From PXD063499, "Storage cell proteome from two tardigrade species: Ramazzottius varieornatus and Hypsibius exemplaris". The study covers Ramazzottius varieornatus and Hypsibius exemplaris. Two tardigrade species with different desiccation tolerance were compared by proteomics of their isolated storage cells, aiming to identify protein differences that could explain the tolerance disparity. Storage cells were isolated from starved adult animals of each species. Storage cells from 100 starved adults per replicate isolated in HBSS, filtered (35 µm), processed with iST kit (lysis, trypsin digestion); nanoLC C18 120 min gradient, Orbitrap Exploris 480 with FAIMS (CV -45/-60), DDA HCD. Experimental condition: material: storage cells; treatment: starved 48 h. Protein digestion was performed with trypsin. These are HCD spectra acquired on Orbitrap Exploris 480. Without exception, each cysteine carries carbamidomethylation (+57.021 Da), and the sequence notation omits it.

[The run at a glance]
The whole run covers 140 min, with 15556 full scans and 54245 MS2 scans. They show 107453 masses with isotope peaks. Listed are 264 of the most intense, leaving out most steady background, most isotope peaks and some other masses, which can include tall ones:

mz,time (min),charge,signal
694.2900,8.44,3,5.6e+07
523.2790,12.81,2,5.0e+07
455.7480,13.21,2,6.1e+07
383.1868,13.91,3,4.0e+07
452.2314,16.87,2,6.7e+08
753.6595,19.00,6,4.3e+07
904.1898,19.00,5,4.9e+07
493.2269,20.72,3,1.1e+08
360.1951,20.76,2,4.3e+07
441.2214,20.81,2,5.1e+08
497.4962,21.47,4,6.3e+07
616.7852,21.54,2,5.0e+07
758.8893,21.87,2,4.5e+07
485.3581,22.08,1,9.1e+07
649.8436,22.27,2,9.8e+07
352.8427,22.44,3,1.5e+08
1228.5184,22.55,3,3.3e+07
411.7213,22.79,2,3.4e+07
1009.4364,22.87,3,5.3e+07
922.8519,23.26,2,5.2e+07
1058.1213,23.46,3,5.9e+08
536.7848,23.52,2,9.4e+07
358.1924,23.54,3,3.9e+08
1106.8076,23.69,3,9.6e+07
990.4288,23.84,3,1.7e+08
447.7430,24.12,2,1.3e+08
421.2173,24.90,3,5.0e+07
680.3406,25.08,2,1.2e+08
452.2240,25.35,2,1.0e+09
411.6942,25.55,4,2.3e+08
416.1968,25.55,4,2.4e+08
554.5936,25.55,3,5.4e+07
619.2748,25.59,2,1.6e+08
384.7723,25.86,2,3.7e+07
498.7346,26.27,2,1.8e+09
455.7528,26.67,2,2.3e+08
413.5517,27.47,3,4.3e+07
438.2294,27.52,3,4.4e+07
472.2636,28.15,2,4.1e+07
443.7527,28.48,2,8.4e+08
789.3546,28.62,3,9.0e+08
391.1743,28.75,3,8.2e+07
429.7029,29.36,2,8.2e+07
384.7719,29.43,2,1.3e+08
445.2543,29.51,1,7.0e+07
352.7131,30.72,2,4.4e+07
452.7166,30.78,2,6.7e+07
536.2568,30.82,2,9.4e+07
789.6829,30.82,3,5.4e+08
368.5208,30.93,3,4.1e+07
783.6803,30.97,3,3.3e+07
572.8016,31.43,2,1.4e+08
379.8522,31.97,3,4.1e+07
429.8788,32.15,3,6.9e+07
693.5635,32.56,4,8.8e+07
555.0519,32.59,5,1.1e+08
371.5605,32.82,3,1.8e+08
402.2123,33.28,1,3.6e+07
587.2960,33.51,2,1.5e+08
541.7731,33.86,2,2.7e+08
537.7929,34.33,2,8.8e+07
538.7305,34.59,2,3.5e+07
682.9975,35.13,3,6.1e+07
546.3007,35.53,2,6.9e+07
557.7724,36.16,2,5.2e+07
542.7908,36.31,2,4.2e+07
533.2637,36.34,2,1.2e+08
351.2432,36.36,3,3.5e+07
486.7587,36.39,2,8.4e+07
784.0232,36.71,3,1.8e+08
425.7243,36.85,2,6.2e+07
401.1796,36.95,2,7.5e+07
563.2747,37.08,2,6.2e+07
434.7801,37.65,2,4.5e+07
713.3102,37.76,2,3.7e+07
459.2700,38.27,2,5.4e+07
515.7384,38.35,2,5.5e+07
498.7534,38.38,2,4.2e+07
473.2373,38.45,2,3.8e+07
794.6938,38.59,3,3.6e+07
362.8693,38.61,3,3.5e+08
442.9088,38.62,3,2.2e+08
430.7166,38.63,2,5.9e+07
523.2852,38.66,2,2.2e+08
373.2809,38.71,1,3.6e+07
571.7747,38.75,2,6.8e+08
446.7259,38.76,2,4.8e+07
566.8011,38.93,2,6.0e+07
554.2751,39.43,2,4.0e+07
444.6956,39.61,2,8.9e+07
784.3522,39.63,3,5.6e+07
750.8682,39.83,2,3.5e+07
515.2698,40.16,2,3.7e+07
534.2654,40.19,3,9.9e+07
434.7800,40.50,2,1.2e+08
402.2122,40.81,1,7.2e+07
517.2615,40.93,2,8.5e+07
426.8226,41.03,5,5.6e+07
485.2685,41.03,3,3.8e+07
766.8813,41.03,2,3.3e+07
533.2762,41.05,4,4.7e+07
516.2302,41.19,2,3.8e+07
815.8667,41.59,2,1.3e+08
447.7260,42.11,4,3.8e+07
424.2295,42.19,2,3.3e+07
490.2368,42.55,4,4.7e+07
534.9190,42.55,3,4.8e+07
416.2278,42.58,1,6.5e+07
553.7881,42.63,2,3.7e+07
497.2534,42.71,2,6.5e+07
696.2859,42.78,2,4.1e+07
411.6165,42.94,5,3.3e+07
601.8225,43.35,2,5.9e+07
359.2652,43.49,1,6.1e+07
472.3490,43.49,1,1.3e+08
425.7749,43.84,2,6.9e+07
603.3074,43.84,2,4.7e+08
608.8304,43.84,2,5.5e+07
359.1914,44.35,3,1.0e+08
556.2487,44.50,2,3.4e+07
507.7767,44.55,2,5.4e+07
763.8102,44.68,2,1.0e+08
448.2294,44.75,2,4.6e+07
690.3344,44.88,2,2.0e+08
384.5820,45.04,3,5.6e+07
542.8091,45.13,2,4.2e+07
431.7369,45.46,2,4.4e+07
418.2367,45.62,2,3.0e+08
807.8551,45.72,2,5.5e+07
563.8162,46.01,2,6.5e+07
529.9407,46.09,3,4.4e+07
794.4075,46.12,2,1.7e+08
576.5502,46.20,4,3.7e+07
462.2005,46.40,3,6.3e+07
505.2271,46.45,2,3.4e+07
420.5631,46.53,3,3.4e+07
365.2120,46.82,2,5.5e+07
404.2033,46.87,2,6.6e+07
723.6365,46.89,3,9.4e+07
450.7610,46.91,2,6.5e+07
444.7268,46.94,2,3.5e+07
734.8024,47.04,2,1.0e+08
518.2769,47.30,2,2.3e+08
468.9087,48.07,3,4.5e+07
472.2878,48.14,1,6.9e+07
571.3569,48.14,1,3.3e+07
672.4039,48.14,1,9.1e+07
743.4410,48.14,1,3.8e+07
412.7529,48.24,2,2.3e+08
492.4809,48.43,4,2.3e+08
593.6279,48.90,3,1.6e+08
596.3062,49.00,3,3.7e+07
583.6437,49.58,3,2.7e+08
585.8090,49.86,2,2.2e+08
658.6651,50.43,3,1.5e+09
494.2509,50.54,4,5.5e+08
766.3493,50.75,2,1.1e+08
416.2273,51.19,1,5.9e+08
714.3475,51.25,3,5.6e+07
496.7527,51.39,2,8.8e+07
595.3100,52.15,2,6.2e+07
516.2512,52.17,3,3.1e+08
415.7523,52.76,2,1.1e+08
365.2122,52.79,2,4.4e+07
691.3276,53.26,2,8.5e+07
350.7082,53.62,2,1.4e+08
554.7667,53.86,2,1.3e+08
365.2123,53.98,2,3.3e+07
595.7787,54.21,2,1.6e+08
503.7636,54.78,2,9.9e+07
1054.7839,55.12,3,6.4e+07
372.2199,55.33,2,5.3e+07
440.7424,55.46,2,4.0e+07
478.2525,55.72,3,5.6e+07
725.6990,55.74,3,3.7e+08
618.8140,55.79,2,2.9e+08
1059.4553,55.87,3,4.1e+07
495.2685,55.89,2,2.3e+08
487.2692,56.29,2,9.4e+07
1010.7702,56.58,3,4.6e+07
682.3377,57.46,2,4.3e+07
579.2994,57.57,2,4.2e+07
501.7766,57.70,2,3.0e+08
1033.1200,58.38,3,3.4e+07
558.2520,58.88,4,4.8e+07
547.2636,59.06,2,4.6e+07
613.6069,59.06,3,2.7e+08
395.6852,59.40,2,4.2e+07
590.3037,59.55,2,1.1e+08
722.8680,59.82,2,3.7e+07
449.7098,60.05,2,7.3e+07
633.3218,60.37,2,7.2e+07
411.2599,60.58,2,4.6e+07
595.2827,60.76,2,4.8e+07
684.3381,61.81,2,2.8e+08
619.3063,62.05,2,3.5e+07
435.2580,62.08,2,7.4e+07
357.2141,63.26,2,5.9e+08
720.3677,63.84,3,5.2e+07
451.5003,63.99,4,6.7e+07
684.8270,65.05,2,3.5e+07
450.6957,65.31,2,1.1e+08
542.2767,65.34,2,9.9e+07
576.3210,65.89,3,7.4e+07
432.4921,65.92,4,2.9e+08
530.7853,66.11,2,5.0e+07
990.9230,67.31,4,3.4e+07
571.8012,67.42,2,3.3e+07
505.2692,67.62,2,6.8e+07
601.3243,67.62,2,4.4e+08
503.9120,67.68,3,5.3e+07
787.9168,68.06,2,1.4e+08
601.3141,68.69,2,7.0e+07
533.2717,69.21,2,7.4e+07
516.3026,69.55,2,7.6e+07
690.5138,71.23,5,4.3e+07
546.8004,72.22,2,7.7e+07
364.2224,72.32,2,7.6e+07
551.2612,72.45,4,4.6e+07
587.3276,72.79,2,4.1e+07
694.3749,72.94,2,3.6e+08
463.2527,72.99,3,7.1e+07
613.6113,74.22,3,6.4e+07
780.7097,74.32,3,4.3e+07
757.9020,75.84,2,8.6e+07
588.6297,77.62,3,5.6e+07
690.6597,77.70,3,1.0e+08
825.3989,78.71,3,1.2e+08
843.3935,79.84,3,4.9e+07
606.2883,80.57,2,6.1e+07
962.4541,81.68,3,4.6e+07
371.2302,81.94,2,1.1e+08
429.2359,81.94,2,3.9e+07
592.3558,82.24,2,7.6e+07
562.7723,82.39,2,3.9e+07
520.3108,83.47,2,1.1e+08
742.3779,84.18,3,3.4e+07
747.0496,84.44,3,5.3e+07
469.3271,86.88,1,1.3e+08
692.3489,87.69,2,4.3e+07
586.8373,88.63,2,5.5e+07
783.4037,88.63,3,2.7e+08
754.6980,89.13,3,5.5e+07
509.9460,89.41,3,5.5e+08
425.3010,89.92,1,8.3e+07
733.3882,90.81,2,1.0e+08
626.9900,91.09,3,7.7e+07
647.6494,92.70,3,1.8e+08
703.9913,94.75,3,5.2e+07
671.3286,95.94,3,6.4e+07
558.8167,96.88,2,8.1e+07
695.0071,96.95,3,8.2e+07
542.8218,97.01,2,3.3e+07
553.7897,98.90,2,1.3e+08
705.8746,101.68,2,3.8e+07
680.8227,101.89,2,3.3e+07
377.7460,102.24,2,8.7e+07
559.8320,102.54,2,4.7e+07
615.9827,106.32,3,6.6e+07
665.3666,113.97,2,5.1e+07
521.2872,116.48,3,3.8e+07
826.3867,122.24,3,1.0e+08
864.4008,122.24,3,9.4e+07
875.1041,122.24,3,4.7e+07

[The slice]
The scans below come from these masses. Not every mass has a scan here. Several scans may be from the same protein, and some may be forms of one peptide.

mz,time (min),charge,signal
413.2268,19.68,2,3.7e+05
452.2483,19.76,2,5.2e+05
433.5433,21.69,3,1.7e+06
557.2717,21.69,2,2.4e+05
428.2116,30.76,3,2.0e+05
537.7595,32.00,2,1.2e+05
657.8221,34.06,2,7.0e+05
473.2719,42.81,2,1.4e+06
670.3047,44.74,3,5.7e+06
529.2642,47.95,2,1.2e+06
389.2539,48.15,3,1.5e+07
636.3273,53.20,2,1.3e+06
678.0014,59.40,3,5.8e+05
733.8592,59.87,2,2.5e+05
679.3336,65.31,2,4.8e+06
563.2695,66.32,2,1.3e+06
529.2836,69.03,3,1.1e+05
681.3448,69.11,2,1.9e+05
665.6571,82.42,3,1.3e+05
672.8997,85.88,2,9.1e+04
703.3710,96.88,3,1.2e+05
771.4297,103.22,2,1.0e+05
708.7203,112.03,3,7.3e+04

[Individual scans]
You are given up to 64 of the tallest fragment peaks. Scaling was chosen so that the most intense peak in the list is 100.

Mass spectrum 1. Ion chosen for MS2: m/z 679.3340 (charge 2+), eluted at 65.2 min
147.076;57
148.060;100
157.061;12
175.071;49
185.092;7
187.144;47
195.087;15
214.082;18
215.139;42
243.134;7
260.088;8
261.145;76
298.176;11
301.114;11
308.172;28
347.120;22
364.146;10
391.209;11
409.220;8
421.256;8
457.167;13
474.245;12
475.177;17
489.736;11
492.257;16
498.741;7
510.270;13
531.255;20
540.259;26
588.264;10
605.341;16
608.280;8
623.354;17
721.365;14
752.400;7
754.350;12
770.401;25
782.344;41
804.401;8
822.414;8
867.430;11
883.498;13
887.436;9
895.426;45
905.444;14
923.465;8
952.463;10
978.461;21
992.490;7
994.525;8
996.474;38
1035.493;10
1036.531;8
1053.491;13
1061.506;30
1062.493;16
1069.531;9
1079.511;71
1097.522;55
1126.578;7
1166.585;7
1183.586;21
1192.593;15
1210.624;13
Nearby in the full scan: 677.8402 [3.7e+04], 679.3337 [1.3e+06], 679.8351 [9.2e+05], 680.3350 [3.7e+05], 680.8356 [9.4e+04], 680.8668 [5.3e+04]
Candidate: SSGDQIGHITTLE
Chance of being right: 99%
Protein: Cystatin domain-containing protein (RvY_10800-1, A0A1D1VG07)
Fragment assignments:
148.060 → y(1)
261.145 → y(2)
770.401 → y(7)
1126.578 → y(10)
1183.586 → y(11)
175.071 → b(2)
347.120 → b(4)
475.177 → b(5)
588.264 → b(6)
782.344 → b(8)
895.426 → b(9)
996.474 → b(10)
498.741 → b(10)++
1097.522 → b(11)
243.134 → y(2)-H2O
752.400 → y(7)-H2O
994.525 → y(9)-NH3
157.061 → b(2)-H2O
214.082 → b(3)-H2O
457.167 → b(5)-H2O
978.461 → b(10)-H2O
489.736 → b(10)-H2O++
1079.511 → b(11)-H2O
540.259 → b(11)-H2O++
1192.593 → b(12)-H2O
147.076 → a(2)
754.350 → a(8)
867.430 → a(9)
1069.531 → a(11)
187.144 → int. IT-CO
195.087 → int. GH
215.139 → int. IT
260.088 → int. SGD
301.114 → int. GDQ
308.172 → int. IGH
409.220 → int. GHIT
421.256 → int. IGHI

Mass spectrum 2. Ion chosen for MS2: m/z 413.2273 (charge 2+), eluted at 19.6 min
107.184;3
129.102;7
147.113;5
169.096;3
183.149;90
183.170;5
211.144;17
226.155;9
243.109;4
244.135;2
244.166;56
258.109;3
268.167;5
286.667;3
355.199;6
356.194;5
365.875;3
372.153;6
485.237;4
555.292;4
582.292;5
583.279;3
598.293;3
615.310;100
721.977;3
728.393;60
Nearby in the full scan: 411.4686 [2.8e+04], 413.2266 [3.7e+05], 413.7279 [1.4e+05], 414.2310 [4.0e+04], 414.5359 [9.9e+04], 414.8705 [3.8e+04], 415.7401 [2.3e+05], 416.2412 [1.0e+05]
Candidate: PLGGQEPK
Chance of being right: 99%
Protein: Cystatin domain-containing protein (RvY_10800-1, A0A1D1VG07)
Fragment assignments:
147.113 → y(1)
244.166 → y(2)
615.310 → y(6)
728.393 → y(7)
211.144 → b(2)
268.167 → b(3)
582.292 → b(6)
129.102 → y(1)-H2O
226.155 → y(2)-H2O
355.199 → y(3)-H2O
183.149 → a(2)
243.109 → int. GGQ
258.109 → int. QE
356.194 → int. LGGQ
372.153 → int. GGQE

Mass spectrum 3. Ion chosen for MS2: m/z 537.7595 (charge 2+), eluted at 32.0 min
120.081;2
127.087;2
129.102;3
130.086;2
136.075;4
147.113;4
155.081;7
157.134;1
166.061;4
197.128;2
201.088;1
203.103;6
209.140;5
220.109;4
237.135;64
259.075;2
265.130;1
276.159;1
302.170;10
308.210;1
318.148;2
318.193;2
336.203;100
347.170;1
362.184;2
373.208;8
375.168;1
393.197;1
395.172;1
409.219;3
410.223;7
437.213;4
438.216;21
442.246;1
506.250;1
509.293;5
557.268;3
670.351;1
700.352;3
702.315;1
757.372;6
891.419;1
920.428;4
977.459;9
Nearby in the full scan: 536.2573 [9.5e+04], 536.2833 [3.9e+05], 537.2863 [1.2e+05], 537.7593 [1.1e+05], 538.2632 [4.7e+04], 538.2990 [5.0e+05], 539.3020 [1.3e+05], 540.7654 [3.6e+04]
Candidate: PGYGPTEPEK
Chance of being right: 99%
Protein: Lysophospholipid acyltransferase 7 (RvY_16101-1, A0A1D1VX96)
Fragment assignments:
147.113 → y(1)
276.159 → y(2)
373.208 → y(3)
700.352 → y(6)
757.372 → y(7)
920.428 → y(8)
977.459 → y(9)
155.081 → b(2)
318.148 → b(3)
375.168 → b(4)
702.315 → b(7)
129.102 → y(1)-H2O
130.086 → y(1)-NH3
127.087 → a(2)
347.170 → a(4)
136.075 → imm. Y

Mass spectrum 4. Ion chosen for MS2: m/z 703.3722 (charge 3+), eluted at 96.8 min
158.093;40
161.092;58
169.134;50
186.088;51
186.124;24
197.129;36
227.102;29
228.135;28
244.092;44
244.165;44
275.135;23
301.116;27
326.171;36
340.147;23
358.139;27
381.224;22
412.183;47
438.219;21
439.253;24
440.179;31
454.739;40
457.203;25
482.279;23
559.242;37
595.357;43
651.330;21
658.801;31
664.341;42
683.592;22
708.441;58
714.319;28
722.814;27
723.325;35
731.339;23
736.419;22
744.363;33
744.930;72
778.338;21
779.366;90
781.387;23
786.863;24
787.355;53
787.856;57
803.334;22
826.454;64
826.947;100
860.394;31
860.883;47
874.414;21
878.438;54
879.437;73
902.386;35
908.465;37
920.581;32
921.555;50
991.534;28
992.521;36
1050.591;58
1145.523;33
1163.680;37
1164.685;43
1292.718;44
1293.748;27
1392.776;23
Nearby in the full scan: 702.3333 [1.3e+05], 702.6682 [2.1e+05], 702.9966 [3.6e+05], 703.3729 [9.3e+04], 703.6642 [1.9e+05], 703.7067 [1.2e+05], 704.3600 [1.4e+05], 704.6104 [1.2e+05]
Candidate: GGENVYPVEIENVLLTHPK
Chance of being right: 99%
Protein: Medium-chain acyl-CoA ligase ACSF2, mitochondrial (RvY_13510-1, A0A1D1VPY5)
Fragment assignments:
244.165 → y(2)
381.224 → y(3)
482.279 → y(4)
595.357 → y(5)
708.441 → y(6)
921.555 → y(8)
1050.591 → y(9)
1163.680 → y(10)
1292.718 → y(11)
744.930 → y(13)++
826.454 → y(14)++
244.092 → b(3)
358.139 → b(4)
457.203 → b(5)
736.419 → y(13)-NH3++
440.179 → b(5)-NH3
301.116 → int. GEN
326.171 → int. PVE
439.253 → int. PVEI
1164.685 → y(10) 13C

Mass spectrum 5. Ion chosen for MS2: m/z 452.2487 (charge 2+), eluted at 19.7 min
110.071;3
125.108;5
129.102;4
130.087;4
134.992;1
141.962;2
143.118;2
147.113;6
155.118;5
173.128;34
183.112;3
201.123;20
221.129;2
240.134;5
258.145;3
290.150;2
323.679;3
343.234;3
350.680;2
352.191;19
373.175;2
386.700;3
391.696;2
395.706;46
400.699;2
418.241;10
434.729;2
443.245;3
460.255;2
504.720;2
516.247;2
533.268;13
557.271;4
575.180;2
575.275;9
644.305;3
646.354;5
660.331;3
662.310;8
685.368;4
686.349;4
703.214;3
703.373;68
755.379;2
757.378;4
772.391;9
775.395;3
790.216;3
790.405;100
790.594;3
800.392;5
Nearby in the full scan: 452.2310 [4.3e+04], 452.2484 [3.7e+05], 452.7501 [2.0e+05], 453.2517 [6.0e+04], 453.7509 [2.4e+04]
Candidate: LSGLDRDK
Chance of being right: 95%
Protein: Cystatin domain-containing protein (RvY_10800-1, A0A1D1VG07)
Fragment assignments:
147.113 → y(1)
418.241 → y(3)
533.268 → y(4)
646.354 → y(5)
323.679 → y(5)++
703.373 → y(6)
352.191 → y(6)++
790.405 → y(7)
395.706 → y(7)++
201.123 → b(2)
258.145 → b(3)
757.378 → b(7)
129.102 → y(1)-H2O
130.087 → y(1)-NH3
516.247 → y(4)-NH3
685.368 → y(6)-H2O
686.349 → y(6)-NH3
772.391 → y(7)-H2O
386.700 → y(7)-H2O++
183.112 → b(2)-H2O
240.134 → b(3)-H2O
173.128 → a(2)
443.245 → precursor-H2O++
373.175 → int. SGLD

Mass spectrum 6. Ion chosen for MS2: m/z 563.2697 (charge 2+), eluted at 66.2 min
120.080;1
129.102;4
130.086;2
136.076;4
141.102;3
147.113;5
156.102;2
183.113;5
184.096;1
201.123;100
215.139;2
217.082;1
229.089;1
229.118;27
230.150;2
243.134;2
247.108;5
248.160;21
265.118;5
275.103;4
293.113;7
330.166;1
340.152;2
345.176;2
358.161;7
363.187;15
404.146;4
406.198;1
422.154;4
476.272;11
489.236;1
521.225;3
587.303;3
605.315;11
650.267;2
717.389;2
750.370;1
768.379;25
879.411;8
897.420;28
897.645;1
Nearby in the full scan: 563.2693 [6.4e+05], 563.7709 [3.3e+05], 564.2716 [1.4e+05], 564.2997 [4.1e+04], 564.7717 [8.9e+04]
Candidate: DLEYEIDTK
Chance of being right: 99%
Protein: MD-2-related lipid-recognition domain-containing protein (RvY_03213-1, A0A1D1UWP6)
Fragment assignments:
147.113 → y(1)
248.160 → y(2)
363.187 → y(3)
476.272 → y(4)
605.315 → y(5)
768.379 → y(6)
897.420 → y(7)
229.118 → b(2)
358.161 → b(3)
521.225 → b(4)
650.267 → b(5)
129.102 → y(1)-H2O
130.086 → y(1)-NH3
230.150 → y(2)-H2O
345.176 → y(3)-H2O
587.303 → y(5)-H2O
750.370 → y(6)-H2O
879.411 → y(7)-H2O
340.152 → b(3)-H2O
201.123 → a(2)
330.166 → a(3)
215.139 → int. LE-CO
217.082 → int. DT
243.134 → int. LE
265.118 → int. EY-CO
275.103 → int. EY-H2O
293.113 → int. EY
404.146 → int. EYE-H2O
406.198 → int. LEY
422.154 → int. EYE
136.076 → imm. Y

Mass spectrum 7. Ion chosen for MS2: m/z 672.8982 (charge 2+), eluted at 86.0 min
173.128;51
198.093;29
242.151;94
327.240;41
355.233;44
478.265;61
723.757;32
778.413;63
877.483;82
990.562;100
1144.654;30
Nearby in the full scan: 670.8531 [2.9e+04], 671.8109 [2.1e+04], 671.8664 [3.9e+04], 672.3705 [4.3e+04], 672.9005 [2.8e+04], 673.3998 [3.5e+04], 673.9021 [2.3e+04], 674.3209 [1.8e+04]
Candidate: AGLILVSVNPAYK
Chance of being right: 90%
Protein: Medium-chain acyl-CoA ligase ACSF2, mitochondrial (RvY_13510-1, A0A1D1VPY5)
Fragment assignments:
478.265 → y(4)
778.413 → y(7)
877.483 → y(8)
990.562 → y(9)
242.151 → b(3)
355.233 → b(4)
327.240 → a(4)

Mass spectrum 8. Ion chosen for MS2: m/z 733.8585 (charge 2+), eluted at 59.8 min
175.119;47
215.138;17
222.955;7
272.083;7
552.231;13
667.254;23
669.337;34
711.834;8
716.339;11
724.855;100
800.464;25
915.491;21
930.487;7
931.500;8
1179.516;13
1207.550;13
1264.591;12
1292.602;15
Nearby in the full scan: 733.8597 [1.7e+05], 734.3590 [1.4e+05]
Candidate: no peptide assigned

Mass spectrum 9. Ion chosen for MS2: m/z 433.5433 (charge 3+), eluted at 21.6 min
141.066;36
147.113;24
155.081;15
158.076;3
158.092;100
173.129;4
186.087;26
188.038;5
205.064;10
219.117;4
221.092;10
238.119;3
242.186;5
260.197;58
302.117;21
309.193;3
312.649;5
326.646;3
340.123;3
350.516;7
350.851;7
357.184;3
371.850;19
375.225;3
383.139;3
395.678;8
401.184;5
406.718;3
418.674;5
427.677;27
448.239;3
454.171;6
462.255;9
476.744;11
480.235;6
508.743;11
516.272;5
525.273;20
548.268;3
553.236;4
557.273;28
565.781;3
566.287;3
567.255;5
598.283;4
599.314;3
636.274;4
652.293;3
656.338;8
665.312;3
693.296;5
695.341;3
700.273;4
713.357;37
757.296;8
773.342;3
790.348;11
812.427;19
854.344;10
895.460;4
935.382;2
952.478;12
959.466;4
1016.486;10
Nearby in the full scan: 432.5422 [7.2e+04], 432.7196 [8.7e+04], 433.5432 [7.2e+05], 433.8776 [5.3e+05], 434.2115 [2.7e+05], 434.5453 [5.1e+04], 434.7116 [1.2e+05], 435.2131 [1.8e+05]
Candidate: NAPGM[Oxidation]VGGHSDLK
Chance of being right: 99%
Protein: Cystatin domain-containing protein (RvY_10800-1, A0A1D1VG07)
Fragment assignments:
147.113 → y(1)
260.197 → y(2)
375.225 → y(3)
462.255 → y(4)
599.314 → y(5)
656.338 → y(6)
713.357 → y(7)
357.184 → y(7)++
812.427 → y(8)
406.718 → y(8)++
959.466 → y(9)
480.235 → y(9)++
1016.486 → y(10)
508.743 → y(10)++
557.273 → y(11)++
371.850 → y(11)+++
186.087 → b(2)
242.186 → y(2)-H2O
695.341 → y(7)-H2O
895.460 → y(9)-CH4SO
448.239 → y(9)-CH4SO++
476.744 → y(10)-CH4SO++
525.273 → y(11)-CH4SO++
548.268 → y(11)-H2O++
158.092 → a(2)
155.081 → int. PG
205.064 → int. GM[Oxidation]
302.117 → int. PGM[Oxidation]
340.123 → int. HSD
401.184 → int. PGM[Oxidation]V

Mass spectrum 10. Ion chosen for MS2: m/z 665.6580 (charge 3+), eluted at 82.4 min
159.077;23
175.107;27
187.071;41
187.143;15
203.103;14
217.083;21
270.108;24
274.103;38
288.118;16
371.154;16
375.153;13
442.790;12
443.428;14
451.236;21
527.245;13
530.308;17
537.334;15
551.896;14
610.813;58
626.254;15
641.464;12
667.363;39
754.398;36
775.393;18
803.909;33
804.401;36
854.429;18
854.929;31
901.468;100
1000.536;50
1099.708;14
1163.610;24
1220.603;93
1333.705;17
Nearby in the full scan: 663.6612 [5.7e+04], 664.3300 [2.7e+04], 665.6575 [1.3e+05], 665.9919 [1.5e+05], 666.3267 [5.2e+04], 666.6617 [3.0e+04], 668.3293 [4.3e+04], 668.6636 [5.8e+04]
Candidate: ADTTGDTIGYVFSHQNLR
Chance of being right: 99%
Protein: Medium-chain acyl-CoA ligase ACSF2, mitochondrial (RvY_13510-1, A0A1D1VPY5)
Fragment assignments:
530.308 → y(4)
667.363 → y(5)
754.398 → y(6)
901.468 → y(7)
451.236 → y(7)++
1000.536 → y(8)
1163.610 → y(9)
610.813 → y(10)++
1333.705 → y(11)
775.393 → y(13)++
803.909 → y(14)++
854.429 → y(15)++
187.071 → b(2)
288.118 → b(3)
270.108 → b(3)-H2O
371.154 → b(4)-H2O
159.077 → a(2)
175.107 → int. TT-CO
203.103 → int. TT
217.083 → int. DT
274.103 → int. TGD
375.153 → int. DTTG
854.929 → y(15)++ 13C

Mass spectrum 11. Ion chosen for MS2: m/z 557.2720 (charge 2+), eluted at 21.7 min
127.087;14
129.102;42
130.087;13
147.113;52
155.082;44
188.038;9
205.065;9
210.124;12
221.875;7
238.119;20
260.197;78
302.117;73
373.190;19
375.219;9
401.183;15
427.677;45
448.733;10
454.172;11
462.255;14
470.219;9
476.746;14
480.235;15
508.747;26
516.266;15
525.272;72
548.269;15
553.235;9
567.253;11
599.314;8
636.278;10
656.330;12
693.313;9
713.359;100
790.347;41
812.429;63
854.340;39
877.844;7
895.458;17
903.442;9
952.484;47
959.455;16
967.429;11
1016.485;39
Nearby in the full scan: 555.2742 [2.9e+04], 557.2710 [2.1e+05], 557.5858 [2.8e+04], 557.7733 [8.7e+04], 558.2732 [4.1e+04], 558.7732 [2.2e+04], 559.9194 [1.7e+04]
Relative to scan 9, this peptide measures about 185.08 Da lighter. The two peak together, so the shorter may have broken off the longer in the ion source. Shared peaks include that scan's y(5), y(6), y(7), y(8), y(9), y(9)++, y(10) and y(10)++.
Candidate: PGM[Oxidation]VGGHSDLK
Chance of being right: 99%
Protein: Cystatin domain-containing protein (RvY_10800-1, A0A1D1VG07)
Fragment assignments:
147.113 → y(1)
260.197 → y(2)
375.219 → y(3)
462.255 → y(4)
599.314 → y(5)
656.330 → y(6)
713.359 → y(7)
812.429 → y(8)
959.455 → y(9)
480.235 → y(9)++
1016.485 → y(10)
508.747 → y(10)++
155.082 → b(2)
302.117 → b(3)
401.183 → b(4)
854.340 → b(9)
427.677 → b(9)++
967.429 → b(10)
129.102 → y(1)-H2O
130.087 → y(1)-NH3
895.458 → y(9)-CH4SO
952.484 → y(10)-CH4SO
476.746 → y(10)-CH4SO++
238.119 → b(3)-CH4SO
790.347 → b(9)-CH4SO
127.087 → a(2)
373.190 → a(4)
525.272 → precursor-CH4SO++
548.269 → precursor-H2O++
205.065 → int. GM[Oxidation]

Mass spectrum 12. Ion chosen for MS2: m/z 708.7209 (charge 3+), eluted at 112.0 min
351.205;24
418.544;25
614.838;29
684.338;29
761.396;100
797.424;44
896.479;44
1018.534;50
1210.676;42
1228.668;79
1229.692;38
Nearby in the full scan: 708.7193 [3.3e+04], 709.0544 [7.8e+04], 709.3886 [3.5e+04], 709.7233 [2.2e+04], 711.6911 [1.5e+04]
Candidate: LVDGQGNIVPLGTVGEIWTR
Chance of being right: 90%
Protein: Medium-chain acyl-CoA ligase ACSF2, mitochondrial (RvY_13510-1, A0A1D1VPY5)
Fragment assignments:
761.396 → y(6)
1018.534 → y(9)
1228.668 → y(11)
614.838 → y(11)++
684.338 → b(7)
797.424 → b(8)
896.479 → b(9)
1210.676 → y(11)-H2O

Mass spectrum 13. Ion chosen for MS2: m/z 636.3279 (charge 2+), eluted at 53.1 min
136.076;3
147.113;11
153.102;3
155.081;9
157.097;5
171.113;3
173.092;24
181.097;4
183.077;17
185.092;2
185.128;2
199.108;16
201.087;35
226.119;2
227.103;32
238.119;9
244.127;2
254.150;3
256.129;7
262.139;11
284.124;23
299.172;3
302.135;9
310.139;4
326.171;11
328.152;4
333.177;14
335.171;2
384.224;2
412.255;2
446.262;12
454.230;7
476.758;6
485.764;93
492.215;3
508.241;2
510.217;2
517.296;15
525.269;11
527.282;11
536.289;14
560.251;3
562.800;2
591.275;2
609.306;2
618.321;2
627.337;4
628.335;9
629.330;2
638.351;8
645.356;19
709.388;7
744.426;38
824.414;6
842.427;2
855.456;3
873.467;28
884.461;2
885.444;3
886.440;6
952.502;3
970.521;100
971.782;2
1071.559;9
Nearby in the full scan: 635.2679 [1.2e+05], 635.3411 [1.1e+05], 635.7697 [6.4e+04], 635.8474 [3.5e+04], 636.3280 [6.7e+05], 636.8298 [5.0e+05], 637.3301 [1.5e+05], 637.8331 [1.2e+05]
Candidate: EATPEVQALADK
Chance of being right: 99%
Protein: Cystatin domain-containing protein (RvY_10800-1, A0A1D1VG07)
Fragment assignments:
147.113 → y(1)
262.139 → y(2)
333.177 → y(3)
446.262 → y(4)
517.296 → y(5)
645.356 → y(6)
744.426 → y(7)
873.467 → y(8)
970.521 → y(9)
485.764 → y(9)++
1071.559 → y(10)
536.289 → y(10)++
201.087 → b(2)
302.135 → b(3)
244.127 → y(2)-H2O
628.335 → y(6)-NH3
855.456 → y(8)-H2O
952.502 → y(9)-H2O
476.758 → y(9)-H2O++
527.282 → y(10)-H2O++
562.800 → y(11)-H2O++
183.077 → b(2)-H2O
284.124 → b(3)-H2O
510.217 → b(5)-H2O
173.092 → a(2)
171.113 → int. TP-CO
181.097 → int. TP-H2O
185.128 → int. AL
199.108 → int. TP
227.103 → int. PE
299.172 → int. VQA
310.139 → int. TPE-H2O
326.171 → int. PEV
328.152 → int. TPE
384.224 → int. QALA
412.255 → int. VQAL
454.230 → int. PEVQ
525.269 → int. PEVQA
638.351 → int. PEVQAL

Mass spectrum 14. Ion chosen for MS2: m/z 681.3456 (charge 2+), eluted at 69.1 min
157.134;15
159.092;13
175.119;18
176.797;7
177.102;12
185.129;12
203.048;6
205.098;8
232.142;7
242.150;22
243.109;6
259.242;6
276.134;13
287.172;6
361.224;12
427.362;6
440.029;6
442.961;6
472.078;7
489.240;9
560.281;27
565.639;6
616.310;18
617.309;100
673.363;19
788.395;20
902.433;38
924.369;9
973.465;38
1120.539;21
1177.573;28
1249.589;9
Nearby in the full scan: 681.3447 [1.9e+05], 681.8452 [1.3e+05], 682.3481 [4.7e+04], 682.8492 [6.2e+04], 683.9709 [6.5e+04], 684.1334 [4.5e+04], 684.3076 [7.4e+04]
Candidate: LAGFANDLAEQGR
Chance of being right: 99%
Protein: Uncharacterized protein (RvY_01174-1, A0A1D1ULF9)
Fragment assignments:
175.119 → y(1)
232.142 → y(2)
489.240 → y(4)
560.281 → y(5)
673.363 → y(6)
788.395 → y(7)
902.433 → y(8)
973.465 → y(9)
1120.539 → y(10)
1177.573 → y(11)
185.129 → b(2)
242.150 → b(3)
157.134 → a(2)
177.102 → int. GF-CO
205.098 → int. GF
276.134 → int. AGF

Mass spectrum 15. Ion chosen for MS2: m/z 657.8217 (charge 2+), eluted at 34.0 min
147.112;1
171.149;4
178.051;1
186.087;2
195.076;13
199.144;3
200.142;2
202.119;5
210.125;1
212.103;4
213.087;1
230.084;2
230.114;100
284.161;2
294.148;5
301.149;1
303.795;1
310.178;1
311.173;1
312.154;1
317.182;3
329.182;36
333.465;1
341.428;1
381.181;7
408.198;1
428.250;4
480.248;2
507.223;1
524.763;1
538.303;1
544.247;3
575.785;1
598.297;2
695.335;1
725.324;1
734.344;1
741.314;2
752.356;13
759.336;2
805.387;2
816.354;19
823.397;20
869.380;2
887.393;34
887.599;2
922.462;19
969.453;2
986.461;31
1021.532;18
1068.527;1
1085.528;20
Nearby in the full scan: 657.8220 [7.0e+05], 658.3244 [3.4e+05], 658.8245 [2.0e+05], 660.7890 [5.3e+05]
Candidate: TQVVAGTNYSM[Oxidation]K
Chance of being right: 99%
Protein: Cystatin domain-containing protein (RvY_10800-1, A0A1D1VG07)
Fragment assignments:
147.112 → y(1)
294.148 → y(2)
381.181 → y(3)
544.247 → y(4)
759.336 → y(6)
816.354 → y(7)
887.393 → y(8)
986.461 → y(9)
1085.528 → y(10)
230.114 → b(2)
329.182 → b(3)
428.250 → b(4)
317.182 → y(3)-CH4SO
480.248 → y(4)-CH4SO
695.335 → y(6)-CH4SO
752.356 → y(7)-CH4SO
823.397 → y(8)-CH4SO
869.380 → y(8)-H2O
922.462 → y(9)-CH4SO
1021.532 → y(10)-CH4SO
598.297 → y(11)-H2O++
212.103 → b(2)-H2O
213.087 → b(2)-NH3
311.173 → b(3)-H2O
312.154 → b(3)-NH3
538.303 → b(6)-H2O
202.119 → a(2)
171.149 → int. VV-CO
199.144 → int. VV

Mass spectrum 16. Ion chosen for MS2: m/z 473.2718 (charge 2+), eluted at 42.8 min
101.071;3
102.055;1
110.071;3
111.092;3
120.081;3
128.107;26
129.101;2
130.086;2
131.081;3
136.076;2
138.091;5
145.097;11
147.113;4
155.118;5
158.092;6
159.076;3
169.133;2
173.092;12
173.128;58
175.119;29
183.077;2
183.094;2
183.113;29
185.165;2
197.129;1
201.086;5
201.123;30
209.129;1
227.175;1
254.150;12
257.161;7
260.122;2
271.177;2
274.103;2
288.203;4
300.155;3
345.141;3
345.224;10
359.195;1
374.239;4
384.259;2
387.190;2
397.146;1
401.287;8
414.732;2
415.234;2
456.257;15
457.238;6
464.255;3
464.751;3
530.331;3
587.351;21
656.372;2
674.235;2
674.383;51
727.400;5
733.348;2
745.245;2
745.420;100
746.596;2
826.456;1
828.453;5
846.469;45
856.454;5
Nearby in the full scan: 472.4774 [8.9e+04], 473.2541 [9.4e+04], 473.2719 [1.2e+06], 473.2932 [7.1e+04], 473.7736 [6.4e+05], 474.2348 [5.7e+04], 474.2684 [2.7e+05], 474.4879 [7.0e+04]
Candidate: VTASGEILR
Chance of being right: 99%
Protein: MD-2-related lipid-recognition domain-containing protein (RvY_03213-1, A0A1D1UWP6)
Fragment assignments:
175.119 → y(1)
288.203 → y(2)
401.287 → y(3)
530.331 → y(4)
587.351 → y(5)
674.383 → y(6)
745.420 → y(7)
846.469 → y(8)
201.123 → b(2)
359.195 → b(4)
158.092 → y(1)-NH3
271.177 → y(2)-NH3
384.259 → y(3)-NH3
656.372 → y(6)-H2O
828.453 → y(8)-H2O
414.732 → y(8)-H2O++
183.113 → b(2)-H2O
254.150 → b(3)-H2O
173.128 → a(2)
131.081 → int. AS-CO
145.097 → int. TA-CO
159.076 → int. AS
173.092 → int. TA
227.175 → int. IL
260.122 → int. TAS
274.103 → int. SGE
300.155 → int. GEI
345.141 → int. ASGE
387.190 → int. SGEI
102.055 → imm. E
415.234 → y(8)-H2O++ 13C

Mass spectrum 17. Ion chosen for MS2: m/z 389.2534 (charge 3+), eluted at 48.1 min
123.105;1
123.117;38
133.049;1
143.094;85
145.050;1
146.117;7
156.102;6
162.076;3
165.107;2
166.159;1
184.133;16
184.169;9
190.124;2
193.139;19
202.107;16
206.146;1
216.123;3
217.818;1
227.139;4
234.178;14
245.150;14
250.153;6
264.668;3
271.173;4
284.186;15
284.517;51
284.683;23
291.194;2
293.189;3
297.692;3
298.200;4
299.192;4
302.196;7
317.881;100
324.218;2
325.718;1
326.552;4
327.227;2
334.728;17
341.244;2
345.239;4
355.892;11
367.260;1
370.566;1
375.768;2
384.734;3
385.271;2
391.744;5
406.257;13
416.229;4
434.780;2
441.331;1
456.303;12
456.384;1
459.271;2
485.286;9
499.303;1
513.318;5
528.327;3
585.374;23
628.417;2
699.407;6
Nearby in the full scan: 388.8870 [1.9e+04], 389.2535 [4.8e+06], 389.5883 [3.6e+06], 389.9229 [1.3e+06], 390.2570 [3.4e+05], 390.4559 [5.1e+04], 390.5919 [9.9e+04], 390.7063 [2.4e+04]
Candidate: no peptide assigned

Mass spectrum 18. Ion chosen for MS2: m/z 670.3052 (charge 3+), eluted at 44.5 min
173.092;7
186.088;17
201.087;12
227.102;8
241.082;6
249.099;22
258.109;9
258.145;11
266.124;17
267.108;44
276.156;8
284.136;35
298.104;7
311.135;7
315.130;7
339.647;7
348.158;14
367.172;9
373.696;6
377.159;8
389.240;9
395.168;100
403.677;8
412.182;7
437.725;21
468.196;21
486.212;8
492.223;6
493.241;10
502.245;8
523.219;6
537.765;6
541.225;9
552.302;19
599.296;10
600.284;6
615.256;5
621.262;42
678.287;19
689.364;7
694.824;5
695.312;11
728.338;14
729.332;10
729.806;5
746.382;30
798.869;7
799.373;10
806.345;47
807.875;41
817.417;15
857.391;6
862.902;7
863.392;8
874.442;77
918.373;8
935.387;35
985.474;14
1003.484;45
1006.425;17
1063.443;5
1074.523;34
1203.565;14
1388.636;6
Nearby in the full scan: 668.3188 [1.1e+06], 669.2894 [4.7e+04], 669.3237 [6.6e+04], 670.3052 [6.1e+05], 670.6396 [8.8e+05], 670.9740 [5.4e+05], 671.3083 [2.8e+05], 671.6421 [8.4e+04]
Candidate: [Acetyl]-SHQPEGQEAEGAGHYLEK
Chance of being right: 99%
Protein: Cystatin domain-containing protein (RvY_10800-1, A0A1D1VG07)
Fragment assignments:
276.156 → y(2)
389.240 → y(3)
552.302 → y(4)
689.364 → y(5)
746.382 → y(6)
373.696 → y(6)++
817.417 → y(7)
874.442 → y(8)
437.725 → y(8)++
1003.484 → y(9)
502.245 → y(9)++
1074.523 → y(10)
537.765 → y(10)++
1203.565 → y(11)
1388.636 → y(13)
694.824 → y(13)++
807.875 → y(15)++
267.108 → b(2)
395.168 → b(3)
492.223 → b(4)
621.262 → b(5)
311.135 → b(5)++
678.287 → b(6)
339.647 → b(6)++
806.345 → b(7)
403.677 → b(7)++
935.387 → b(8)
468.196 → b(8)++
1006.425 → b(9)
258.145 → y(2)-H2O
985.474 → y(9)-H2O
493.241 → y(9)-H2O++
798.869 → y(15)-H2O++
862.902 → y(16)-H2O++
863.392 → y(16)-NH3++
249.099 → b(2)-H2O
377.159 → b(3)-H2O
367.172 → a(3)
173.092 → int. EA-CO
186.088 → int. GQ
201.087 → int. EA
227.102 → int. PE
258.109 → int. QE
266.124 → int. HQ
315.130 → int. EGQ
412.182 → int. QPEG
541.225 → int. PEGQE
799.373 → y(15)-H2O++ 13C

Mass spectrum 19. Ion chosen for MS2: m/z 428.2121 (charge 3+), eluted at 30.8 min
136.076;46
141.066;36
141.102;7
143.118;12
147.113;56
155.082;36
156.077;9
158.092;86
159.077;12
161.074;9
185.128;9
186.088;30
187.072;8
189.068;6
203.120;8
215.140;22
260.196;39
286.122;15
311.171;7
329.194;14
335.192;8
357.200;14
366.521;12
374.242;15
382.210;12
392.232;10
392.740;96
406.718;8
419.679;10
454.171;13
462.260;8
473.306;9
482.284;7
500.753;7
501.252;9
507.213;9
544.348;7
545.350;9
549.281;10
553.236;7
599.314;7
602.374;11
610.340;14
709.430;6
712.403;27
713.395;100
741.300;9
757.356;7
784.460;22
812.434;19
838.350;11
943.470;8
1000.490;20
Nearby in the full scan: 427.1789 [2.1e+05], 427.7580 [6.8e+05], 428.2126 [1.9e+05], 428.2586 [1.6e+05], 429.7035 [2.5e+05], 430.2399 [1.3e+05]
Against scan 9, this peptide measures about 15.99 Da lighter. Shared peaks include that scan's b(2), y(1), y(2), y(4), y(5), y(8) and y(8)++. Shifted by that mass, divided by the ion's charge: scan 9's y(9) to 943.470, y(10) to 1000.490, y(10)++ to 500.753, y(11)++ to 549.281, y(11)+++ to 366.521.
Candidate: NAPGMVGGHSDLK
Chance of being right: 99%
Protein: Cystatin domain-containing protein (RvY_10800-1, A0A1D1VG07)
Fragment assignments:
147.113 → y(1)
260.196 → y(2)
462.260 → y(4)
599.314 → y(5)
812.434 → y(8)
406.718 → y(8)++
943.470 → y(9)
1000.490 → y(10)
500.753 → y(10)++
549.281 → y(11)++
366.521 → y(11)+++
186.088 → b(2)
454.171 → b(5)-NH3
553.236 → b(6)-NH3
158.092 → a(2)
286.122 → int. PGM

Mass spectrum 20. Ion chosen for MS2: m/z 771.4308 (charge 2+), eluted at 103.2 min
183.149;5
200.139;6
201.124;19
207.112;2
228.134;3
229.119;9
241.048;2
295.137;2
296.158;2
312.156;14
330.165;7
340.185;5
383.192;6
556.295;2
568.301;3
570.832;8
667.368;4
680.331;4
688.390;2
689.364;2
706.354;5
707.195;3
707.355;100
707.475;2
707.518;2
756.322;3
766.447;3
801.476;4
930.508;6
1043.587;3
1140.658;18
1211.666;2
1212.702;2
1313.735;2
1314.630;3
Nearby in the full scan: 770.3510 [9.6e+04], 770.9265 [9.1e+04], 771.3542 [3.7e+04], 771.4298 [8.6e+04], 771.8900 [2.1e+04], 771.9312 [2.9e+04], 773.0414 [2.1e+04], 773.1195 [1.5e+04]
Candidate: DITAPIEIDVVVEK with an M+1 precursor
Chance of being right: 99%
Protein: MD-2-related lipid-recognition domain-containing protein (RvY_03213-1, A0A1D1UWP6)
Fragment assignments:
688.390 → y(6)
801.476 → y(7)
930.508 → y(8)
1043.587 → y(9)
1140.658 → y(10)
570.832 → y(10)++
1211.666 → y(11)
229.119 → b(2)
330.165 → b(3)
312.156 → b(3)-H2O
383.192 → b(4)-H2O
201.124 → a(2)
340.185 → int. PIE
568.301 → int. PIEID
667.368 → int. PIEIDV

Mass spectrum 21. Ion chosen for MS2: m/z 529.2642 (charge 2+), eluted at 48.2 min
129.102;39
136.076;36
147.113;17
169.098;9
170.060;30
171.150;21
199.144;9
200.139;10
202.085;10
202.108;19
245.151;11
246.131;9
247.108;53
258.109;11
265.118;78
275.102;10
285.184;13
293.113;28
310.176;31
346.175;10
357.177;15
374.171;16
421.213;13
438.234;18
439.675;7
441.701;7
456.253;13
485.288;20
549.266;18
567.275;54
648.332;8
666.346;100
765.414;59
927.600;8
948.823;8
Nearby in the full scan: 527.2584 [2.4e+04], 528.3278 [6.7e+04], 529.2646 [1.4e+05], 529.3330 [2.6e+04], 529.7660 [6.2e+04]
Candidate: EYVVEQYK
Chance of being right: 99%
Protein: Cystatin domain-containing protein (RvY_10800-1, A0A1D1VG07)
Fragment assignments:
147.113 → y(1)
310.176 → y(2)
438.234 → y(3)
567.275 → y(4)
666.346 → y(5)
765.414 → y(6)
293.113 → b(2)
129.102 → y(1)-H2O
421.213 → y(3)-NH3
549.266 → y(4)-H2O
648.332 → y(5)-H2O
275.102 → b(2)-H2O
374.171 → b(3)-H2O
265.118 → a(2)
171.150 → int. VV-CO
199.144 → int. VV
258.109 → int. EQ
357.177 → int. VEQ
136.076 → imm. Y

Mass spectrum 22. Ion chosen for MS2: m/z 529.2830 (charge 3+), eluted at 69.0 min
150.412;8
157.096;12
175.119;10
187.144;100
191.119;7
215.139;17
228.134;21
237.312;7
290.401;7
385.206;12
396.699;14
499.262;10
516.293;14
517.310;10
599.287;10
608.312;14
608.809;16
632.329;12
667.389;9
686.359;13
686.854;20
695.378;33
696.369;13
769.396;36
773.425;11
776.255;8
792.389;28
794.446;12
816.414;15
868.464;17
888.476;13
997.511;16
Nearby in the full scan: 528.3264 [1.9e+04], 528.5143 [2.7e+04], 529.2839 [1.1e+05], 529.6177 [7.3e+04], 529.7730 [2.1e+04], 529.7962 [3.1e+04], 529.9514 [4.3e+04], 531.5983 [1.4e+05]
Candidate: TIGVAFEVHDTQLR
Chance of being right: 99%
Protein: Lysophospholipid acyltransferase 7 (RvY_16101-1, A0A1D1VX96)
Fragment assignments:
175.119 → y(1)
517.310 → y(4)
632.329 → y(5)
769.396 → y(6)
385.206 → y(6)++
868.464 → y(7)
997.511 → y(8)
499.262 → y(8)++
608.312 → y(10)++
686.359 → y(12)++
215.139 → b(2)
187.144 → a(2)
157.096 → int. GV
228.134 → int. GVA
608.809 → y(10)++ 13C

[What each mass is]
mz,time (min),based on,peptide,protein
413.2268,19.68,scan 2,PLGGQEPK,Cystatin domain-containing protein (A0A1D1VG07)
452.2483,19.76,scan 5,LSGLDRDK,Cystatin domain-containing protein (A0A1D1VG07)
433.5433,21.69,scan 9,NAPGM[Oxidation]VGGHSDLK,Cystatin domain-containing protein (A0A1D1VG07)
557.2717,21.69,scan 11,PGM[Oxidation]VGGHSDLK,Cystatin domain-containing protein (A0A1D1VG07)
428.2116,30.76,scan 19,NAPGMVGGHSDLK,Cystatin domain-containing protein (A0A1D1VG07)
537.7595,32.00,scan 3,PGYGPTEPEK,Lysophospholipid acyltransferase 7 (A0A1D1VX96)
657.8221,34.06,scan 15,TQVVAGTNYSM[Oxidation]K,Cystatin domain-containing protein (A0A1D1VG07)
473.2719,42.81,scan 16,VTASGEILR,MD-2-related lipid-recognition domain-containing protein (A0A1D1UWP6)
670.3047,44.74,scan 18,[Acetyl]-SHQPEGQEAEGAGHYLEK,Cystatin domain-containing protein (A0A1D1VG07)
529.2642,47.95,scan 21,EYVVEQYK,Cystatin domain-containing protein (A0A1D1VG07)
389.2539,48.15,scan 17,no label,-
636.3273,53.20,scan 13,EATPEVQALADK,Cystatin domain-containing protein (A0A1D1VG07)
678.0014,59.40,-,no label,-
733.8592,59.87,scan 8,no label,-
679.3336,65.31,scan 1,SSGDQIGHITTLE,Cystatin domain-containing protein (A0A1D1VG07)
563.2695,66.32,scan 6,DLEYEIDTK,MD-2-related lipid-recognition domain-containing protein (A0A1D1UWP6)
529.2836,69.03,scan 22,TIGVAFEVHDTQLR,Lysophospholipid acyltransferase 7 (A0A1D1VX96)
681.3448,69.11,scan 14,LAGFANDLAEQGR,Uncharacterized protein (A0A1D1ULF9)
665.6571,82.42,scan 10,ADTTGDTIGYVFSHQNLR,"Medium-chain acyl-CoA ligase ACSF2, mitochondrial (A0A1D1VPY5)"
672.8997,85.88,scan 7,AGLILVSVNPAYK,"Medium-chain acyl-CoA ligase ACSF2, mitochondrial (A0A1D1VPY5)"
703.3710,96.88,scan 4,GGENVYPVEIENVLLTHPK,"Medium-chain acyl-CoA ligase ACSF2, mitochondrial (A0A1D1VPY5)"
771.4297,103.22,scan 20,DITAPIEIDVVVEK with an M+1 precursor,MD-2-related lipid-recognition domain-containing protein (A0A1D1UWP6)
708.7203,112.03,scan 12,LVDGQGNIVPLGTVGEIWTR,"Medium-chain acyl-CoA ligase ACSF2, mitochondrial (A0A1D1VPY5)"

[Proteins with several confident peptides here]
- Scans 1, 2, 5, 9, 11, 13, 15, 18, 19 and 21: 9 peptides of Cystatin domain-containing protein (RvY_10800-1, A0A1D1VG07). These scans cover residues 2-19, 21-45, 59-78 and 94-122 of its 122 residues.
- Scans 3 and 22: 2 peptides of Lysophospholipid acyltransferase 7 (RvY_16101-1, A0A1D1VX96). These scans cover residues 136-149 and 300-309 of its 506 residues.
- Scans 4, 7, 10 and 12: 4 peptides of Medium-chain acyl-CoA ligase ACSF2, mitochondrial (RvY_13510-1, A0A1D1VPY5). These scans cover residues 62-79, 127-139, 423-442 and 494-512 of its 618 residues.
- Scans 6, 16 and 20: 3 peptides of MD-2-related lipid-recognition domain-containing protein (RvY_03213-1, A0A1D1UWP6). These scans cover residues 110-132 and 187-195 of its 230 residues.